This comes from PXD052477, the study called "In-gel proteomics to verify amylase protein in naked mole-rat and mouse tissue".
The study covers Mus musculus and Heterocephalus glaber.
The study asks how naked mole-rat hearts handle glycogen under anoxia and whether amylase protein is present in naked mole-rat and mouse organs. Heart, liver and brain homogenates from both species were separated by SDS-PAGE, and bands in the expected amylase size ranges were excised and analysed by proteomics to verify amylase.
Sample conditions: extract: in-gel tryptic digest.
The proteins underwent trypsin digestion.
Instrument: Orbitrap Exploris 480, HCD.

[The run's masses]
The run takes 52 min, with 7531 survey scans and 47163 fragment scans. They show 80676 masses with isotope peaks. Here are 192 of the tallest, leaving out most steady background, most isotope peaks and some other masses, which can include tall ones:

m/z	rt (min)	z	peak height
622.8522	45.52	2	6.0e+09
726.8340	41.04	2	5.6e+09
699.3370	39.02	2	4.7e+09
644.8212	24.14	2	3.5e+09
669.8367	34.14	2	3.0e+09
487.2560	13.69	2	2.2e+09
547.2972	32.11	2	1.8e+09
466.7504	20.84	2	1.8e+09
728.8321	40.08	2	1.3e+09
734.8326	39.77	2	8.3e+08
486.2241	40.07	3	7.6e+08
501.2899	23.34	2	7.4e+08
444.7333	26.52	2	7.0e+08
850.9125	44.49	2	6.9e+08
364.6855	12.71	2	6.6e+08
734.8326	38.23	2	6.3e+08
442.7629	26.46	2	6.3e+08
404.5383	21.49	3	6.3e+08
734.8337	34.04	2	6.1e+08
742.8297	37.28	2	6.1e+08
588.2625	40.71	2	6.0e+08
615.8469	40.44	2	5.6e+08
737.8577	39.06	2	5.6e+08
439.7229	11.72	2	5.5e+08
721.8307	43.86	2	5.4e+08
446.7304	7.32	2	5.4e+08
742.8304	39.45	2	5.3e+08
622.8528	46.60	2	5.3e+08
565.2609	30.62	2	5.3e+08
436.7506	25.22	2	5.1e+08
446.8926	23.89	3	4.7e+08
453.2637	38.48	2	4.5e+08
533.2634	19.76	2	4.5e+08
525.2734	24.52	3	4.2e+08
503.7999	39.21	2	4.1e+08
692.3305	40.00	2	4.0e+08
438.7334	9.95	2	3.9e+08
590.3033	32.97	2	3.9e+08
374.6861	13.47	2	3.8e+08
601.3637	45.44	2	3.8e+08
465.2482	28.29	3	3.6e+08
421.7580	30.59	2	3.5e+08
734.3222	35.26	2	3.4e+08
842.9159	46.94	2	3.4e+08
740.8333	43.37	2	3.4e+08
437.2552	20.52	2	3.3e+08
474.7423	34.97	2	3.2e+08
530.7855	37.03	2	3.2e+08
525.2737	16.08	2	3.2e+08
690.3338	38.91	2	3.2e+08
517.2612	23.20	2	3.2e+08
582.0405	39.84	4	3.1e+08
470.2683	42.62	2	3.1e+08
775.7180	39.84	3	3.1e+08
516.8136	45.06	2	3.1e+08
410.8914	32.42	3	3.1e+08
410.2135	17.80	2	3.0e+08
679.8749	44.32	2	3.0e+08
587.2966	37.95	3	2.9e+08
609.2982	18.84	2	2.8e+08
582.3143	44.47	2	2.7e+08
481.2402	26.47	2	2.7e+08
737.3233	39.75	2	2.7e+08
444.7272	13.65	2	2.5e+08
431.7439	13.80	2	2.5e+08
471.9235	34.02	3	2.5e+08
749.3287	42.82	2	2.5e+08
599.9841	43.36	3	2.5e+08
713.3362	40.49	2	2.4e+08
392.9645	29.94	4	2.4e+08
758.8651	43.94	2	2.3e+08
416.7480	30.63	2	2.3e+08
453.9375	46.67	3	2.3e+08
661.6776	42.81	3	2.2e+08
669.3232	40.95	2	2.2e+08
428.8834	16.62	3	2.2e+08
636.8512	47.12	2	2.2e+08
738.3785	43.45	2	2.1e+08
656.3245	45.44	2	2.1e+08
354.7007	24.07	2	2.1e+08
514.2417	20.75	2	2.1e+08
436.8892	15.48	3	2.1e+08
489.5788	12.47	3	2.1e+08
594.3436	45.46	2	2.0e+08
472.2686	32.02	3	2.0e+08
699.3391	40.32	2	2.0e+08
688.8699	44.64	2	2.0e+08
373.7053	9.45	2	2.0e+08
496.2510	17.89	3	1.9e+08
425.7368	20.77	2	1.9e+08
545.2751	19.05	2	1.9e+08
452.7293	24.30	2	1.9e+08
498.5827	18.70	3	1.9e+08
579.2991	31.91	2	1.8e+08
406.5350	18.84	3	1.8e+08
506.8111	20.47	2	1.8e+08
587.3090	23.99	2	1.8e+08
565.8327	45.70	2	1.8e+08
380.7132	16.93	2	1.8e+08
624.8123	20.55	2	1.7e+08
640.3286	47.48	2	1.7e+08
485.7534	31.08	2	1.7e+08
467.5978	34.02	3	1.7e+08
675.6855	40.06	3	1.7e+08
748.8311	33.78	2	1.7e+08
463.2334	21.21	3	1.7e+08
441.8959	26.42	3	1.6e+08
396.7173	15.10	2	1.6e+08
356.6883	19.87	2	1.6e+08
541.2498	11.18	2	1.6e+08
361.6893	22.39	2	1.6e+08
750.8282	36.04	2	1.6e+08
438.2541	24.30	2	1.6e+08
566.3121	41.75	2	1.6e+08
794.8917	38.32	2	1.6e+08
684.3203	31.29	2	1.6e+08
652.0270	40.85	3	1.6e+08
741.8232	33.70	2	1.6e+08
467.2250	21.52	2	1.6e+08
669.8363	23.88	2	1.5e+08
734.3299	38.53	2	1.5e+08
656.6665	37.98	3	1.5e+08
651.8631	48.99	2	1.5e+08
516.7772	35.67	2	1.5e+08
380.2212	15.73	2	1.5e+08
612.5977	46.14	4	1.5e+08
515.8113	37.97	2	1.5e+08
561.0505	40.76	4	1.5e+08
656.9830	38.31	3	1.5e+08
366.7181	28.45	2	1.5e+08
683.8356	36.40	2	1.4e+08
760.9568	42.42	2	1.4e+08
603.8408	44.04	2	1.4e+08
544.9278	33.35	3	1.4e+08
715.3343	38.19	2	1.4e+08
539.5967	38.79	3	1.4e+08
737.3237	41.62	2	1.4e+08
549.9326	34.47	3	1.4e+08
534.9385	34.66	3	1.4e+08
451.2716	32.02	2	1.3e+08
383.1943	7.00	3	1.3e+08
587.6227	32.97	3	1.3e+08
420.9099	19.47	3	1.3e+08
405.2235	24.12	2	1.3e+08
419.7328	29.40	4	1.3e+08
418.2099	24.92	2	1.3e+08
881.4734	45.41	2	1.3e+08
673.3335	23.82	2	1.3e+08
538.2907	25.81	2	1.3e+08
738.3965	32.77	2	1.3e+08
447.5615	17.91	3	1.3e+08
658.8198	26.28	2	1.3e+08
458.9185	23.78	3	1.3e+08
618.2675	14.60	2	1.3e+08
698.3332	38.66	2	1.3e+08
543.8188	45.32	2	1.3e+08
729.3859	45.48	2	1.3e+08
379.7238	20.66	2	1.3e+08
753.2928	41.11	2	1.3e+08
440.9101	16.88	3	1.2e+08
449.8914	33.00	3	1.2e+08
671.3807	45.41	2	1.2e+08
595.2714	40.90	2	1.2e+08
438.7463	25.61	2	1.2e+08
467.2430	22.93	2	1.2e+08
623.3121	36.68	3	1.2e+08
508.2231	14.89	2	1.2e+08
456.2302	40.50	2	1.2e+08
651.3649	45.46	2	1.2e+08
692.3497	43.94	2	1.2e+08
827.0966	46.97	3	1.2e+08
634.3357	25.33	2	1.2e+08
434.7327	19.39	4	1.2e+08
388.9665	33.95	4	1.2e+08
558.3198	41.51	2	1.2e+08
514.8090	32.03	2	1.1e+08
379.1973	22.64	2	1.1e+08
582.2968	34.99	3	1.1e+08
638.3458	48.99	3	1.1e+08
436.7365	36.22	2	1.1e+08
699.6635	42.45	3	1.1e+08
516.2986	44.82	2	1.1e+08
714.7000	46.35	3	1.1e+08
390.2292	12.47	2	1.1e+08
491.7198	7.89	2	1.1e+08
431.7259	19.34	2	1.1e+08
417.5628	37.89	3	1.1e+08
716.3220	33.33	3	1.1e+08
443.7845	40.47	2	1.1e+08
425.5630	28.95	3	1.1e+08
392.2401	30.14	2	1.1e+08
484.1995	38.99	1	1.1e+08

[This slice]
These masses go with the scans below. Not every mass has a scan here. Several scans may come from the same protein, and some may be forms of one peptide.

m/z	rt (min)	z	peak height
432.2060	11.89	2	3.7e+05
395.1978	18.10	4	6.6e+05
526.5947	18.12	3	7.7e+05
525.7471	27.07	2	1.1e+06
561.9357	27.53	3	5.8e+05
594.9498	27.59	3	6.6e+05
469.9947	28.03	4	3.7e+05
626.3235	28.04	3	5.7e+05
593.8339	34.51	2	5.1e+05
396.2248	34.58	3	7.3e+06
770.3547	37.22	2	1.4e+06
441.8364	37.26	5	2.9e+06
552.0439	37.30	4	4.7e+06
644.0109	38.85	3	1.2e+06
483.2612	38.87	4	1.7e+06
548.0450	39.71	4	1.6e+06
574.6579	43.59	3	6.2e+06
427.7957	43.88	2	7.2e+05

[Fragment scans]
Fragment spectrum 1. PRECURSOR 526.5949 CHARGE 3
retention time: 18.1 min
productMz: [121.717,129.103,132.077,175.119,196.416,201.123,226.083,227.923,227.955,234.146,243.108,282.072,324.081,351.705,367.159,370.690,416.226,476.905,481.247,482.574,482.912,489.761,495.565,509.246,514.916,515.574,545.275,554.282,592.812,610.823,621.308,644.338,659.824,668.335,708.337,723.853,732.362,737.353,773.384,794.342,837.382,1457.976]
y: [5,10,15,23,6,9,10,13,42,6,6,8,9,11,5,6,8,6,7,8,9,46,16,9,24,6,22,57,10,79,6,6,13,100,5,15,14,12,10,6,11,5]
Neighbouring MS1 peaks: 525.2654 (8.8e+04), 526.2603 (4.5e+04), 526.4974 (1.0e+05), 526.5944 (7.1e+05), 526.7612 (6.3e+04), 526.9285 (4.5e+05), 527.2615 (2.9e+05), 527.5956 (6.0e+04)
Assigned peaks:
y1 +R: 175.12
y5(2+): 351.71
y6(2+) +E: 416.23
y7(2+) +F: 489.76
y8(2+) +E: 554.28
y9(2+) +L: 610.82
y10(2+) +D: 668.34
y11(2+) +Q: 732.36
b2 +NQ: 243.11
y7-NH3(2+): 481.25
y8-H2O(2+): 545.28
y10-NH3(2+): 659.82
y11-NH3(2+): 723.85
b2-NH3: 226.08
Match: NQDLEFERNKER - firm, 99%
Source protein: Cytoplasmic aconitate hydratase (Aco1, G5C354, Heterocephalus glaber)

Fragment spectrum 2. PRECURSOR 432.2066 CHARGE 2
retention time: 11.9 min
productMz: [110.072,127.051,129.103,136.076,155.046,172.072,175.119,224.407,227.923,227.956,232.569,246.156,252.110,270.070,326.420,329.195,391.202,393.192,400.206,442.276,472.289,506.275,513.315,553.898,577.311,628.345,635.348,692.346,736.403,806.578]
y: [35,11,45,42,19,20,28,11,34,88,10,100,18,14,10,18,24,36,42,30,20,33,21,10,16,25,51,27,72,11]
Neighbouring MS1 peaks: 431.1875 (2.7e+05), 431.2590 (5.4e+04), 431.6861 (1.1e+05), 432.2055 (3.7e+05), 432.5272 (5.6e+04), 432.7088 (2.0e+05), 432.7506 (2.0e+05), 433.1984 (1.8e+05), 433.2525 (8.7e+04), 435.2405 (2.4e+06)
Assigned peaks:
y1 +R: 175.12
y2 +A: 246.16
y3 +M[+15.9949]: 393.19
y4 +I: 506.28
y5 +A: 577.31
y6 +D: 692.35
b2 +GN: 172.07
y3-CH4SO: 329.20
y4-CH4SO: 442.28
y5-CH4SO: 513.32
y6-CH4SO: 628.35
b2-NH3: 155.05
b3-NH3: 270.07
prec-CH4SO(2+): 400.21
Match: GNDAIM[+15.9949]AR - firm, 99%
Source protein: Cytoplasmic aconitate hydratase (Aco1, G5C354, Heterocephalus glaber)

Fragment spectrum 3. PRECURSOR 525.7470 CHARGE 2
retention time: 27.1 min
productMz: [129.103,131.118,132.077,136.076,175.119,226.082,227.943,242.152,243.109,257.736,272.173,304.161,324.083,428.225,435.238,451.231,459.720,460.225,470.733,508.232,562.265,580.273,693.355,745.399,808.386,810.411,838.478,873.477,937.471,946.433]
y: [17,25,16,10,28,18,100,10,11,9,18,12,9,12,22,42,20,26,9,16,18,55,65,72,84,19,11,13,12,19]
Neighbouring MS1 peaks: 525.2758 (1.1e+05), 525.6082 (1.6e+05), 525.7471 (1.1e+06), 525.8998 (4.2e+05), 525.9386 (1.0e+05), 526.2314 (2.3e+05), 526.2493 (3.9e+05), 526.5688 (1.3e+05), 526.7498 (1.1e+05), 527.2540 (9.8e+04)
Assigned peaks:
y1 +R: 175.12
y2 +E: 304.16
y3 +F: 451.23
y4 +E: 580.27
y5 +L: 693.36
y6 +D: 808.39
b2 +NQ: 243.11
y4-H2O: 562.27
y7-H2O(2+): 459.72
b2-NH3: 226.08
Match: NQDLEFER - firm, 99%
Source protein: Cytoplasmic aconitate hydratase (Aco1, G5C354, Heterocephalus glaber)

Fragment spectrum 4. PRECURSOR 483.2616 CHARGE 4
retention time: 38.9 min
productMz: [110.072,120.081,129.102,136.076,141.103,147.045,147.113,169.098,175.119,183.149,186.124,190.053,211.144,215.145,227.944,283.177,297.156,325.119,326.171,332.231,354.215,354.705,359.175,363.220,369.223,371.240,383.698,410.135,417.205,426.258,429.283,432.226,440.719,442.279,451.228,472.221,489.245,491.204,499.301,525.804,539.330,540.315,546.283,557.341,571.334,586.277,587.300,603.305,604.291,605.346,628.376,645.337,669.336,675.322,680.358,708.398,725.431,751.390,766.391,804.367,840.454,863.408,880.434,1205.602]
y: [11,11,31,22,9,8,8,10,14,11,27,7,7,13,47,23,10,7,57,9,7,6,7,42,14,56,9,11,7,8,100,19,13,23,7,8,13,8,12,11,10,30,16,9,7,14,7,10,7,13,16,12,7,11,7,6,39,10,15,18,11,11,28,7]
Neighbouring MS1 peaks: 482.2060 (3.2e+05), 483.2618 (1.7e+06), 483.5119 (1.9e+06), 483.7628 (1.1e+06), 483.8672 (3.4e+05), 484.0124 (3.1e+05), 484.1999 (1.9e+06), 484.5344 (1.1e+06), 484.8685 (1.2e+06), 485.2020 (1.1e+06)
Assigned peaks:
y1 +K: 147.11
y3 +GK: 332.23
y4 +P: 429.28
y4(2+): 215.15
y5 +Q: 557.34
y6 +A: 628.38
y7 +P: 725.43
y7(2+): 363.22
y8 +D: 840.45
y10(2+) +PL: 525.80
b3 +NPF: 359.18
b6 +AHL: 680.36
b7 +A: 751.39
b8 +E: 880.43
b8(2+): 440.72
b9(2+) +P: 489.25
b11 +LD: 1205.60
b11(2+): 603.31
y1-H2O: 129.10
y5-NH3: 540.32
y7-NH3: 708.40
y7-NH3(2+): 354.71
b8-NH3: 863.41
internal PA-CO: 141.10
internal PA: 169.10
internal PL-CO: 183.15
internal GK: 186.12
internal PL: 211.14
internal PGK: 283.18
internal PAQ: 297.16
internal PLD: 326.17
internal HLAE: 451.23
imm. H: 110.07
imm. F: 120.08
Match: NPFAHLAEPLDPAQPGKK - firm, 99%
Source protein: Cytoplasmic aconitate hydratase (Aco1, G5C354, Heterocephalus glaber)

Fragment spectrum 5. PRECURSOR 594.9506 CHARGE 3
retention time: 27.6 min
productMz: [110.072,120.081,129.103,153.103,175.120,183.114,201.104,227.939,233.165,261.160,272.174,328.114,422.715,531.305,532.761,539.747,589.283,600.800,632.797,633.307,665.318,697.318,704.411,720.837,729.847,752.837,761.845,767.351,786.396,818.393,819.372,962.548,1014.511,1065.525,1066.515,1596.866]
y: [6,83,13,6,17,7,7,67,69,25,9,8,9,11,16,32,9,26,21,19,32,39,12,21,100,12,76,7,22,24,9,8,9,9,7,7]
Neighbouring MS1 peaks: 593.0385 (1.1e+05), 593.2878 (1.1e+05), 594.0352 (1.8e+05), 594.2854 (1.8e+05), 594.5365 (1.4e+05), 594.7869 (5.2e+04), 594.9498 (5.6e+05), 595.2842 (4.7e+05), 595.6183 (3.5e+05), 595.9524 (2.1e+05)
Assigned peaks:
y1 +R: 175.12
y4 +ERA: 531.31
y7(2+) +SPE: 422.72
y9(2+) +SM[+15.9949]: 539.75
y10(2+) +V: 589.28
y11(2+) +S: 632.80
y12(2+) +E: 697.32
y13(2+) +E: 761.85
y14(2+) +L: 818.39
b2 +FL: 261.16
y11-CH4SO(2+): 600.80
y12-CH4SO(2+): 665.32
y13-CH4SO(2+): 729.85
y13-H2O(2+): 752.84
a2: 233.17
imm. F: 120.08
Match: FLEESVSM[+15.9949]SPEERAR - firm, 99%
Source protein: Ubiquitin carboxyl-terminal hydrolase (UCHL3, A0A0P6IY89, Heterocephalus glaber)

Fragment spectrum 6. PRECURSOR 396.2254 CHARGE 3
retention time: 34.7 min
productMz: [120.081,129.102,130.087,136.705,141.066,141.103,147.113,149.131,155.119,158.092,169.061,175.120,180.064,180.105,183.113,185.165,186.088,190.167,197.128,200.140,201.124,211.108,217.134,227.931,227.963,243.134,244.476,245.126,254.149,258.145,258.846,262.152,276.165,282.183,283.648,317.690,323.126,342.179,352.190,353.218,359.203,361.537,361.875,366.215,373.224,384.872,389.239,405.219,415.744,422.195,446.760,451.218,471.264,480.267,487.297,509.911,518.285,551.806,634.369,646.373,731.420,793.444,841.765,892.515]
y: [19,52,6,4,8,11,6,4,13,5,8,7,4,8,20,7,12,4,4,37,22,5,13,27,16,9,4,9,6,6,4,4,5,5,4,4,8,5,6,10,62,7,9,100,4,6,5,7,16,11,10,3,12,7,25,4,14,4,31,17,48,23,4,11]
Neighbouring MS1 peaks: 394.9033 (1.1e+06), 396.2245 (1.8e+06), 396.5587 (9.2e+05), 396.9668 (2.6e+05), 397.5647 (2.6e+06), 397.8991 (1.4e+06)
Assigned peaks:
y1 +R: 175.12
y2 +S: 262.15
y3 +P: 359.20
y3(2+): 180.11
y4 +K: 487.30
y5 +F: 634.37
y5(2+): 317.69
y6 +P: 731.42
y6(2+): 366.22
y7(2+) +V: 415.74
y8(2+) +E: 480.27
y1-NH3: 158.09
y2-NH3: 245.13
y3-NH3: 342.18
y8-H2O(2+): 471.26
b2-NH3: 211.11
a2: 200.14
internal VP: 197.13
internal IE: 243.13
internal PFK: 373.22
imm. F: 120.08
Match: NIEVPFKPSR - firm, 99%
Source protein: Cytoplasmic aconitate hydratase (Aco1, G5C354, Heterocephalus glaber)

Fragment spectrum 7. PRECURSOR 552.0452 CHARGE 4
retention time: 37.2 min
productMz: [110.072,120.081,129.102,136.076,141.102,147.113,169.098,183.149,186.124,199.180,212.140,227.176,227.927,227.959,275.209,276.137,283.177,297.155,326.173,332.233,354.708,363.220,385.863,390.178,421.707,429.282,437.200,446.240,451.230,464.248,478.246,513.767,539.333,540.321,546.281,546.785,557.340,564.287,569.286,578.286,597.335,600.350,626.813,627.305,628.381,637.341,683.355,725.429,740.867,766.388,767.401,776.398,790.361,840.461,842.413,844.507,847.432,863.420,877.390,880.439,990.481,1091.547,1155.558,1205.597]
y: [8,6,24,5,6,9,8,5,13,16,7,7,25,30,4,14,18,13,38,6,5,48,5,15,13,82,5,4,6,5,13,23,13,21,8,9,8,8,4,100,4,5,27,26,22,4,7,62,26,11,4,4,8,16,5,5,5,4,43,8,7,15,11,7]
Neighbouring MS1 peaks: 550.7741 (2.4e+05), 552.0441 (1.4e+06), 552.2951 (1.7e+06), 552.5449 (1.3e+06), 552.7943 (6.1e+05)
Relative to scan 4, this peptide measures about 275.13 Da heavier. Recurring here: that scan's y1, y3, y4, y5, y6, y7, y7(2+) and y8. Moved by the same mass, divided by the ion's charge: scan 4's b8 to 1155.56 (b10 here), b8(2+) to 578.29 (b10(2+) here), b9(2+) to 626.81 (b11(2+) here), b11(2+) to 740.87 (b13(2+) here).
Assigned peaks:
y1 +K: 147.11
y2 +K: 275.21
y3 +G: 332.23
y4 +P: 429.28
y5 +Q: 557.34
y6 +A: 628.38
y7 +P: 725.43
y7(2+): 363.22
y8 +D: 840.46
b2 +M[+15.9949]K: 276.14
b3 +N: 390.18
b7: 842.41
b7(2+): 421.71
b8(2+) +L: 478.25
b9(2+) +A: 513.77
b10 +E: 1155.56
b10(2+): 578.29
b10(3+): 385.86
b11(2+) +P: 626.81
b12(2+) +L: 683.36
b13(2+) +D: 740.87
y1-H2O: 129.10
y5-NH3: 540.32
y7-NH3(2+): 354.71
b2-CH4SO: 212.14
b10-H2O(2+): 569.29
b16-NH3(2+): 880.44
internal PA-CO: 141.10
internal PA: 169.10
internal GK: 186.12
internal PGK: 283.18
internal PAQ: 297.16
internal PLD: 326.17
internal HLAE: 451.23
imm. H: 110.07
imm. F: 120.08
Match: M[+15.9949]KNPFAHLAEPLDPAQPGKK - firm, 99%
Source protein: Cytoplasmic aconitate hydratase (Aco1, G5C354, Heterocephalus glaber)

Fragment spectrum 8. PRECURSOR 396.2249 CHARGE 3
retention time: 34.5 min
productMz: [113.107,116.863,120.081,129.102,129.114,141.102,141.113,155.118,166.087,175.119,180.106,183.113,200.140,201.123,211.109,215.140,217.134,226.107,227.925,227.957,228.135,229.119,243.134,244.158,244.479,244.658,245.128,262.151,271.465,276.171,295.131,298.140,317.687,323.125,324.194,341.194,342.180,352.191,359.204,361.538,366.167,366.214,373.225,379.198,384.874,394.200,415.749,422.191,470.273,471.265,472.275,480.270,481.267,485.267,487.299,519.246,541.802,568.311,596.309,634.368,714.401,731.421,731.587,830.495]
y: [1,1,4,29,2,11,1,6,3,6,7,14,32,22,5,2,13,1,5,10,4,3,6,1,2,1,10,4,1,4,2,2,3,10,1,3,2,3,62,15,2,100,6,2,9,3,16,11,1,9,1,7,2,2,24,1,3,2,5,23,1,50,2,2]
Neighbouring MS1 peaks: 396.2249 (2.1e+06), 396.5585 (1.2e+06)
The same precursor as scan 6 and at about the same time. Recurring here: that scan's y3(2+), y4, y5, y5(2+), y6, y6(2+), y7(2+) and y8(2+).
Assigned peaks:
y1 +R: 175.12
y2 +S: 262.15
y3 +P: 359.20
y3(2+): 180.11
y4 +K: 487.30
y5 +F: 634.37
y5(2+): 317.69
y6 +P: 731.42
y6(2+): 366.21
y7 +V: 830.50
y7(2+): 415.75
y8(2+) +E: 480.27
b2 +NI: 228.14
y2-NH3: 245.13
y3-H2O: 341.19
y3-NH3: 342.18
y4-NH3: 470.27
y6-NH3: 714.40
y8-H2O(2+): 471.27
b2-NH3: 211.11
a2: 200.14
internal EV-CO: 201.12
internal IE-CO: 215.14
internal EV: 229.12
internal IE: 243.13
internal FK: 276.17
internal PFK: 373.23
imm. F: 120.08
imm. R: 129.11
Match: NIEVPFKPSR - firm, 99%
Source protein: Cytoplasmic aconitate hydratase (Aco1, G5C354, Heterocephalus glaber)

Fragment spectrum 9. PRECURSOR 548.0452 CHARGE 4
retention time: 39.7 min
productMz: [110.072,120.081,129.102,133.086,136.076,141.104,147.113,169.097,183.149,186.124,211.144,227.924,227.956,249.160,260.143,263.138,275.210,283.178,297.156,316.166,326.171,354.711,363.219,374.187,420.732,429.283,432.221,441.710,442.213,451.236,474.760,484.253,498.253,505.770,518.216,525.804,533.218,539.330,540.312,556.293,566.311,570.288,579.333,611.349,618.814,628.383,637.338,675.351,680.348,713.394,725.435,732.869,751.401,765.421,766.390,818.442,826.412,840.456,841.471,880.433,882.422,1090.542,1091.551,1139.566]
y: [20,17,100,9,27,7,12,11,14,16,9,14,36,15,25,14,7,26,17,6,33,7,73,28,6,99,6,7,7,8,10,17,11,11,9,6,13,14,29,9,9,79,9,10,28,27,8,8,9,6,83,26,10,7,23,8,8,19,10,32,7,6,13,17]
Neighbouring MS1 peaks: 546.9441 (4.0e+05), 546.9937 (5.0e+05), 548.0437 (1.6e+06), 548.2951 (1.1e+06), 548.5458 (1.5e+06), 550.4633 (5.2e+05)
Relative to scan 7, this peptide measures about 16.00 Da lighter. Recurring here: scan 7's y1, y2, y4, y6, y7, y7(2+) and y8. Moved by the same mass, divided by the ion's charge: that scan's b2 to 260.14, b3 to 374.19, b7 to 826.41, b9(2+) to 505.77, b10 to 1139.57.
Assigned peaks:
y1 +K: 147.11
y2 +K: 275.21
y4 +PG: 429.28
y6 +AQ: 628.38
y7 +P: 725.44
y7(2+): 363.22
y8 +D: 840.46
y8(2+): 420.73
y10(2+) +PL: 525.80
b2 +MK: 260.14
b3 +N: 374.19
b7: 826.41
b9(2+) +LA: 505.77
b10 +E: 1139.57
b10(2+): 570.29
b11(2+) +P: 618.81
b12(2+) +L: 675.35
b13(2+) +D: 732.87
y1-H2O: 129.10
y5-NH3: 540.31
y6-NH3: 611.35
y7-NH3(2+): 354.71
internal PA-CO: 141.10
internal PA: 169.10
internal PL-CO: 183.15
internal GK: 186.12
internal PL: 211.14
internal PGK: 283.18
internal PAQ: 297.16
internal PFA: 316.17
internal PLD: 326.17
internal PFAHL: 566.31
imm. H: 110.07
imm. F: 120.08
Match: MKNPFAHLAEPLDPAQPGKK - firm, 99%
Source protein: Cytoplasmic aconitate hydratase (Aco1, G5C354, Heterocephalus glaber)

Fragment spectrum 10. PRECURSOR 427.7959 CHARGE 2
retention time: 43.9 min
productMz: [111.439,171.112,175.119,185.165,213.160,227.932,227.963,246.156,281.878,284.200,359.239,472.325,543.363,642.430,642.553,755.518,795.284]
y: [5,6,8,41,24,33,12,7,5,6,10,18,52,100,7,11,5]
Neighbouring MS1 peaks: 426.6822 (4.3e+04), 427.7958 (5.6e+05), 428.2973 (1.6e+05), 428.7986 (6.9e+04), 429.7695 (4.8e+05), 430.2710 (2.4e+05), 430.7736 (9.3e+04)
Assigned peaks:
y1 +R: 175.12
y2 +A: 246.16
y3 +L: 359.24
y4 +L: 472.33
y5 +A: 543.36
y6 +V: 642.43
y7 +L: 755.52
b2 +VL: 213.16
a2: 185.17
internal VA: 171.11
Match: VLVALLAR - tentative, 50% / VLVAILAR - tentative, 50%
Source protein: procollagen galactosyltransferase (Colgalt1, A0AAX6QG01, Heterocephalus glaber)

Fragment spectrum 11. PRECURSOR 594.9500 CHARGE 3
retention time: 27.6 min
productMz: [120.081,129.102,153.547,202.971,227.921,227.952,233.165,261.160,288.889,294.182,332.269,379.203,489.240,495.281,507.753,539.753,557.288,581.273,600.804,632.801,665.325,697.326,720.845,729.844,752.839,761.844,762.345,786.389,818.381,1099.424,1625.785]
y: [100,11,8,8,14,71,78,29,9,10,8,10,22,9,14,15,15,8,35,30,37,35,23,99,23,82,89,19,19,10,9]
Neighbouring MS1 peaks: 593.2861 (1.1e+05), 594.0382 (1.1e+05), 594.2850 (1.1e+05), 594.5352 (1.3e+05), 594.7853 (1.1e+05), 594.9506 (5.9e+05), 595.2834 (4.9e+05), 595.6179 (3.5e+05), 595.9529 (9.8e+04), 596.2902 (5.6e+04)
Same precursor as scan 5 and at about the same time. Shared peaks include scan 5's b2, y9(2+), y11(2+), y12(2+), y13(2+) and y14(2+).
Assigned peaks:
y6(2+): 379.20
y9(2+) +SM[+15.9949]S: 539.75
y11(2+) +SV: 632.80
y12(2+) +E: 697.33
y13(2+) +E: 761.84
y14(2+) +L: 818.38
b2 +FL: 261.16
y9-CH4SO(2+): 507.75
y11-CH4SO(2+): 600.80
y12-CH4SO(2+): 665.33
y13-CH4SO(2+): 729.84
y13-H2O(2+): 752.84
y14-CH4SO(2+): 786.39
a2: 233.17
imm. F: 120.08
y13(2+) iso1: 762.35
Match: FLEESVSM[+15.9949]SPEERAR - good, 90%
Source protein: Ubiquitin carboxyl-terminal hydrolase (UCHL3, A0A0P6IY89, Heterocephalus glaber)

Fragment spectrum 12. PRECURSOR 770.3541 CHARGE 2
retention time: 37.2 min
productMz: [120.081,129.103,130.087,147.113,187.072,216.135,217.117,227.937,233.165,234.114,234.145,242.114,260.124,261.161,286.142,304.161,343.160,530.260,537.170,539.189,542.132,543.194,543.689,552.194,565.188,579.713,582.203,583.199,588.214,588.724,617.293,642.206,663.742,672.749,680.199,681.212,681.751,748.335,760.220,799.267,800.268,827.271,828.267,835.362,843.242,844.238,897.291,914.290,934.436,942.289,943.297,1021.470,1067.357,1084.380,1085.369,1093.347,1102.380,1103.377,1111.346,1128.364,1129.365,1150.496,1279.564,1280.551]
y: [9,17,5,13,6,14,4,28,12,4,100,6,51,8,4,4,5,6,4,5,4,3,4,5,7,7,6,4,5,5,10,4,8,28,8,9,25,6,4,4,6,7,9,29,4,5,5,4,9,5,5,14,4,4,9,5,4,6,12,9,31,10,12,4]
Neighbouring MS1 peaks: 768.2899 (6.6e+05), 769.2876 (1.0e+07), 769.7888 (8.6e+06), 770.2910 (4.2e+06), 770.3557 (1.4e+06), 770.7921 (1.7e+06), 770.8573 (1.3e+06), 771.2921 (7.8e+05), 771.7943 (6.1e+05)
Assigned peaks:
y2 +ER: 304.16
y4 +PE: 530.26
y5 +S: 617.29
y6 +M: 748.34
y7 +S: 835.36
y8 +V: 934.44
y9 +S: 1021.47
y10 +E: 1150.50
y11 +E: 1279.56
b2 +FL: 261.16
a2: 233.17
imm. F: 120.08
Match: FLEESVSMSPEER - firm, 99%
Source protein: Ubiquitin carboxyl-terminal hydrolase (UCHL3, A0A0P6IY89, Heterocephalus glaber) (or a close relative)

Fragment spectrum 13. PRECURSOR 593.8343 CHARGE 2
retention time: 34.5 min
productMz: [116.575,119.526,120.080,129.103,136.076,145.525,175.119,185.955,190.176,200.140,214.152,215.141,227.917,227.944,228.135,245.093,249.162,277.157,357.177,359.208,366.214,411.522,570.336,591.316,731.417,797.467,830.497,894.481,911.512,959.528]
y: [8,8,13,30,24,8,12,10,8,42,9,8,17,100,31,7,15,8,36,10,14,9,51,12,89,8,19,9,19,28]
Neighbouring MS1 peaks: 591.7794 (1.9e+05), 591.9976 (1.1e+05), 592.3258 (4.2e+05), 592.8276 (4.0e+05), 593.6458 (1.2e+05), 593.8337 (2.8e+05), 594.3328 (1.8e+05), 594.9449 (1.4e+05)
Same neutral mass as scan 6, at another charge and at about the same time. The peaks in common include scan 6's y1, y3, y6 and y6(2+).
Assigned peaks:
y1 +R: 175.12
y3 +PS: 359.21
y6 +PFK: 731.42
y6(2+): 366.21
y7 +V: 830.50
y8 +E: 959.53
b2 +NI: 228.14
b3 +E: 357.18
a2: 200.14
imm. F: 120.08
Match: NIEVPFKPSR - firm, 99%
Source protein: Cytoplasmic aconitate hydratase (Aco1, G5C354, Heterocephalus glaber)

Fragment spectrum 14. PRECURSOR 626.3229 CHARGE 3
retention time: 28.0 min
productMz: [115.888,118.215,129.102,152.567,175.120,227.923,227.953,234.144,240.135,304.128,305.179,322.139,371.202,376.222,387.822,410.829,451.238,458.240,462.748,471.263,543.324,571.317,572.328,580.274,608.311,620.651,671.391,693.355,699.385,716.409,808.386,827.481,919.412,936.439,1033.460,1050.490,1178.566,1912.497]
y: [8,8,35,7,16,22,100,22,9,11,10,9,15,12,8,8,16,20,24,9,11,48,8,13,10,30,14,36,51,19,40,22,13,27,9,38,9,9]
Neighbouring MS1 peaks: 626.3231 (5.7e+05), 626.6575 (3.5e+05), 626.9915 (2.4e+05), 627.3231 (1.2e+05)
Against scan 3, the neutral mass is about 826.47 Da heavier. The peaks in common include that scan's y1, y3, y4, y5 and y6.
Assigned peaks:
y1 +R: 175.12
y3 +FE: 451.24
y4 +E: 580.27
y5 +L: 693.36
y6 +D: 808.39
y7 +Q: 936.44
y8 +N: 1050.49
y9 +K: 1178.57
b3 +RVD: 371.20
b4 +S: 458.24
b5 +L: 571.32
b6 +Q: 699.39
b7 +K: 827.48
b8(2+) +N: 471.26
y7-NH3: 919.41
y8-NH3: 1033.46
b8-NH3(2+): 462.75
a5: 543.32
prec-NH3(3+): 620.65
Match: RVDSLQKNQDLEFER - firm, 99%
Source protein: Cytoplasmic aconitate hydratase (Aco1, G5C354, Heterocephalus glaber)

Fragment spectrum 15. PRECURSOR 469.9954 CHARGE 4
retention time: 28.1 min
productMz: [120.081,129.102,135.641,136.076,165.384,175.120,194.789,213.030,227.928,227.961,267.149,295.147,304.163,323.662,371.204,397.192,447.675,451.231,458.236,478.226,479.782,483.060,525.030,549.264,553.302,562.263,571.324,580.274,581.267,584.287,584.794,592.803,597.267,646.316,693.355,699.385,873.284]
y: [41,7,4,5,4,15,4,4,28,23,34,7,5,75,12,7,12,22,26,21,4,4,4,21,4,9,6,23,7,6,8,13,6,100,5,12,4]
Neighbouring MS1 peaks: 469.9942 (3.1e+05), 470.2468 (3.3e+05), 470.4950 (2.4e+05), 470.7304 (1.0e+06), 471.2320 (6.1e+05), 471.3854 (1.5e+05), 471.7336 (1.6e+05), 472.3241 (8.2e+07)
Same neutral mass as scan 14, in a different charge state and at about the same time. The peaks in common include that scan's b3, b4, b5, b6, y1, y3, y4 and y5.
Assigned peaks:
y1 +R: 175.12
y2 +E: 304.16
y3 +F: 451.23
y4 +E: 580.27
y5 +L: 693.36
b3 +RVD: 371.20
b4 +S: 458.24
b5 +L: 571.32
b6 +Q: 699.39
b10(2+): 592.80
y4-H2O: 562.26
b2-NH3(2+): 120.08
b5-H2O: 553.30
b10-NH3(2+): 584.29
b10-NH3(2+) iso1: 584.79
Match: RVDSLQKNQDLEFER - firm, 99%
Source protein: Cytoplasmic aconitate hydratase (Aco1, G5C354, Heterocephalus glaber)

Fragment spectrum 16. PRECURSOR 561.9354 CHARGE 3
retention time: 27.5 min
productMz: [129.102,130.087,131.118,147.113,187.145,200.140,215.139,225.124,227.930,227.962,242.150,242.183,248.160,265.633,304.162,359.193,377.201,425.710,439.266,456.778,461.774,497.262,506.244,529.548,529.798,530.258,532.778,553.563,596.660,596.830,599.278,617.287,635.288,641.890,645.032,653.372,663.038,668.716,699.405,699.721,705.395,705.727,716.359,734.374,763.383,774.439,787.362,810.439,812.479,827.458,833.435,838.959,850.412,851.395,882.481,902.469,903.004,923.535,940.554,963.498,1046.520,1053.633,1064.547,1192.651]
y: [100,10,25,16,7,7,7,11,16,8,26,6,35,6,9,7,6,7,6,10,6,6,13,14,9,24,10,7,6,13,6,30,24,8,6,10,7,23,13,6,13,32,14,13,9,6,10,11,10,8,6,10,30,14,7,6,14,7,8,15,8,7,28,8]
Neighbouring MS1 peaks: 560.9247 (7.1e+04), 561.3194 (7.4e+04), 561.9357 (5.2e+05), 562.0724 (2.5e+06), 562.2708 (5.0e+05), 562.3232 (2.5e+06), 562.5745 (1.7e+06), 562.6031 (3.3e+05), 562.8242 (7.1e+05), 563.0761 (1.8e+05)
Relative to scan 12, the neutral mass is about 144.09 Da heavier. Shared peaks include scan 12's y2, y4 and y5.
Assigned peaks:
y2 +ER: 304.16
y4 +PE: 530.26
y4(2+): 265.63
y5 +S: 617.29
b6: 734.37
b7 +V: 833.44
y5-H2O: 599.28
y7-CH4SO: 787.36
b6-H2O: 716.36
b8-H2O: 902.47
Match: KFLEESVSM[+15.9949]SPEER - good, 90%
Source protein: Ubiquitin carboxyl-terminal hydrolase (UCHL3, A0A0P6IY89, Heterocephalus glaber) (or a close relative)

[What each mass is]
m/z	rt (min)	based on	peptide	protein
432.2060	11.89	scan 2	GNDAIM[+15.9949]AR	Aco1
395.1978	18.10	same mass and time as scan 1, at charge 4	NQDLEFERNKER	Aco1
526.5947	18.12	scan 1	NQDLEFERNKER	Aco1
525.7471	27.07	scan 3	NQDLEFER	Aco1
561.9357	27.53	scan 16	KFLEESVSM[+15.9949]SPEER	UCHL3 (or a close relative)
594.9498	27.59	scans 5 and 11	FLEESVSM[+15.9949]SPEERAR	UCHL3
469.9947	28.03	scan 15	RVDSLQKNQDLEFER	Aco1
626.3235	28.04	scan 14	RVDSLQKNQDLEFER	Aco1
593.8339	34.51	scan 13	NIEVPFKPSR	Aco1
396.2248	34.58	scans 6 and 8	NIEVPFKPSR	Aco1
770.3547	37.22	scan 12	FLEESVSMSPEER	UCHL3 (or a close relative)
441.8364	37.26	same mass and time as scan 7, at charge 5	M[+15.9949]KNPFAHLAEPLDPAQPGKK	Aco1
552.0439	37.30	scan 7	M[+15.9949]KNPFAHLAEPLDPAQPGKK	Aco1
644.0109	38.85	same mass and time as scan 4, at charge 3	NPFAHLAEPLDPAQPGKK	Aco1
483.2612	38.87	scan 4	NPFAHLAEPLDPAQPGKK	Aco1
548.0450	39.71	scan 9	MKNPFAHLAEPLDPAQPGKK	Aco1
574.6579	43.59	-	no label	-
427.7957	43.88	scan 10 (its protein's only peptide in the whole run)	VLVALLAR (I or L uncertain)	Colgalt1 (rests on one peptide)

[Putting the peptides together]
- Scans 1, 2, 3, 4, 6, 7, 8, 9, 13, 14 and 15: 7 peptides of Cytoplasmic aconitate hydratase (Aco1, G5C354, Heterocephalus glaber). These scans cover residues 1-20, 73-82, 135-153 and 714-721 of its 889 residues.
- Scans 5, 11, 12 and 16: 3 peptides of Ubiquitin carboxyl-terminal hydrolase (UCHL3, A0A0P6IY89, Heterocephalus glaber). These scans cover residues 121-136 of its 230 residues. 2 of the peptides could also come from a close relative.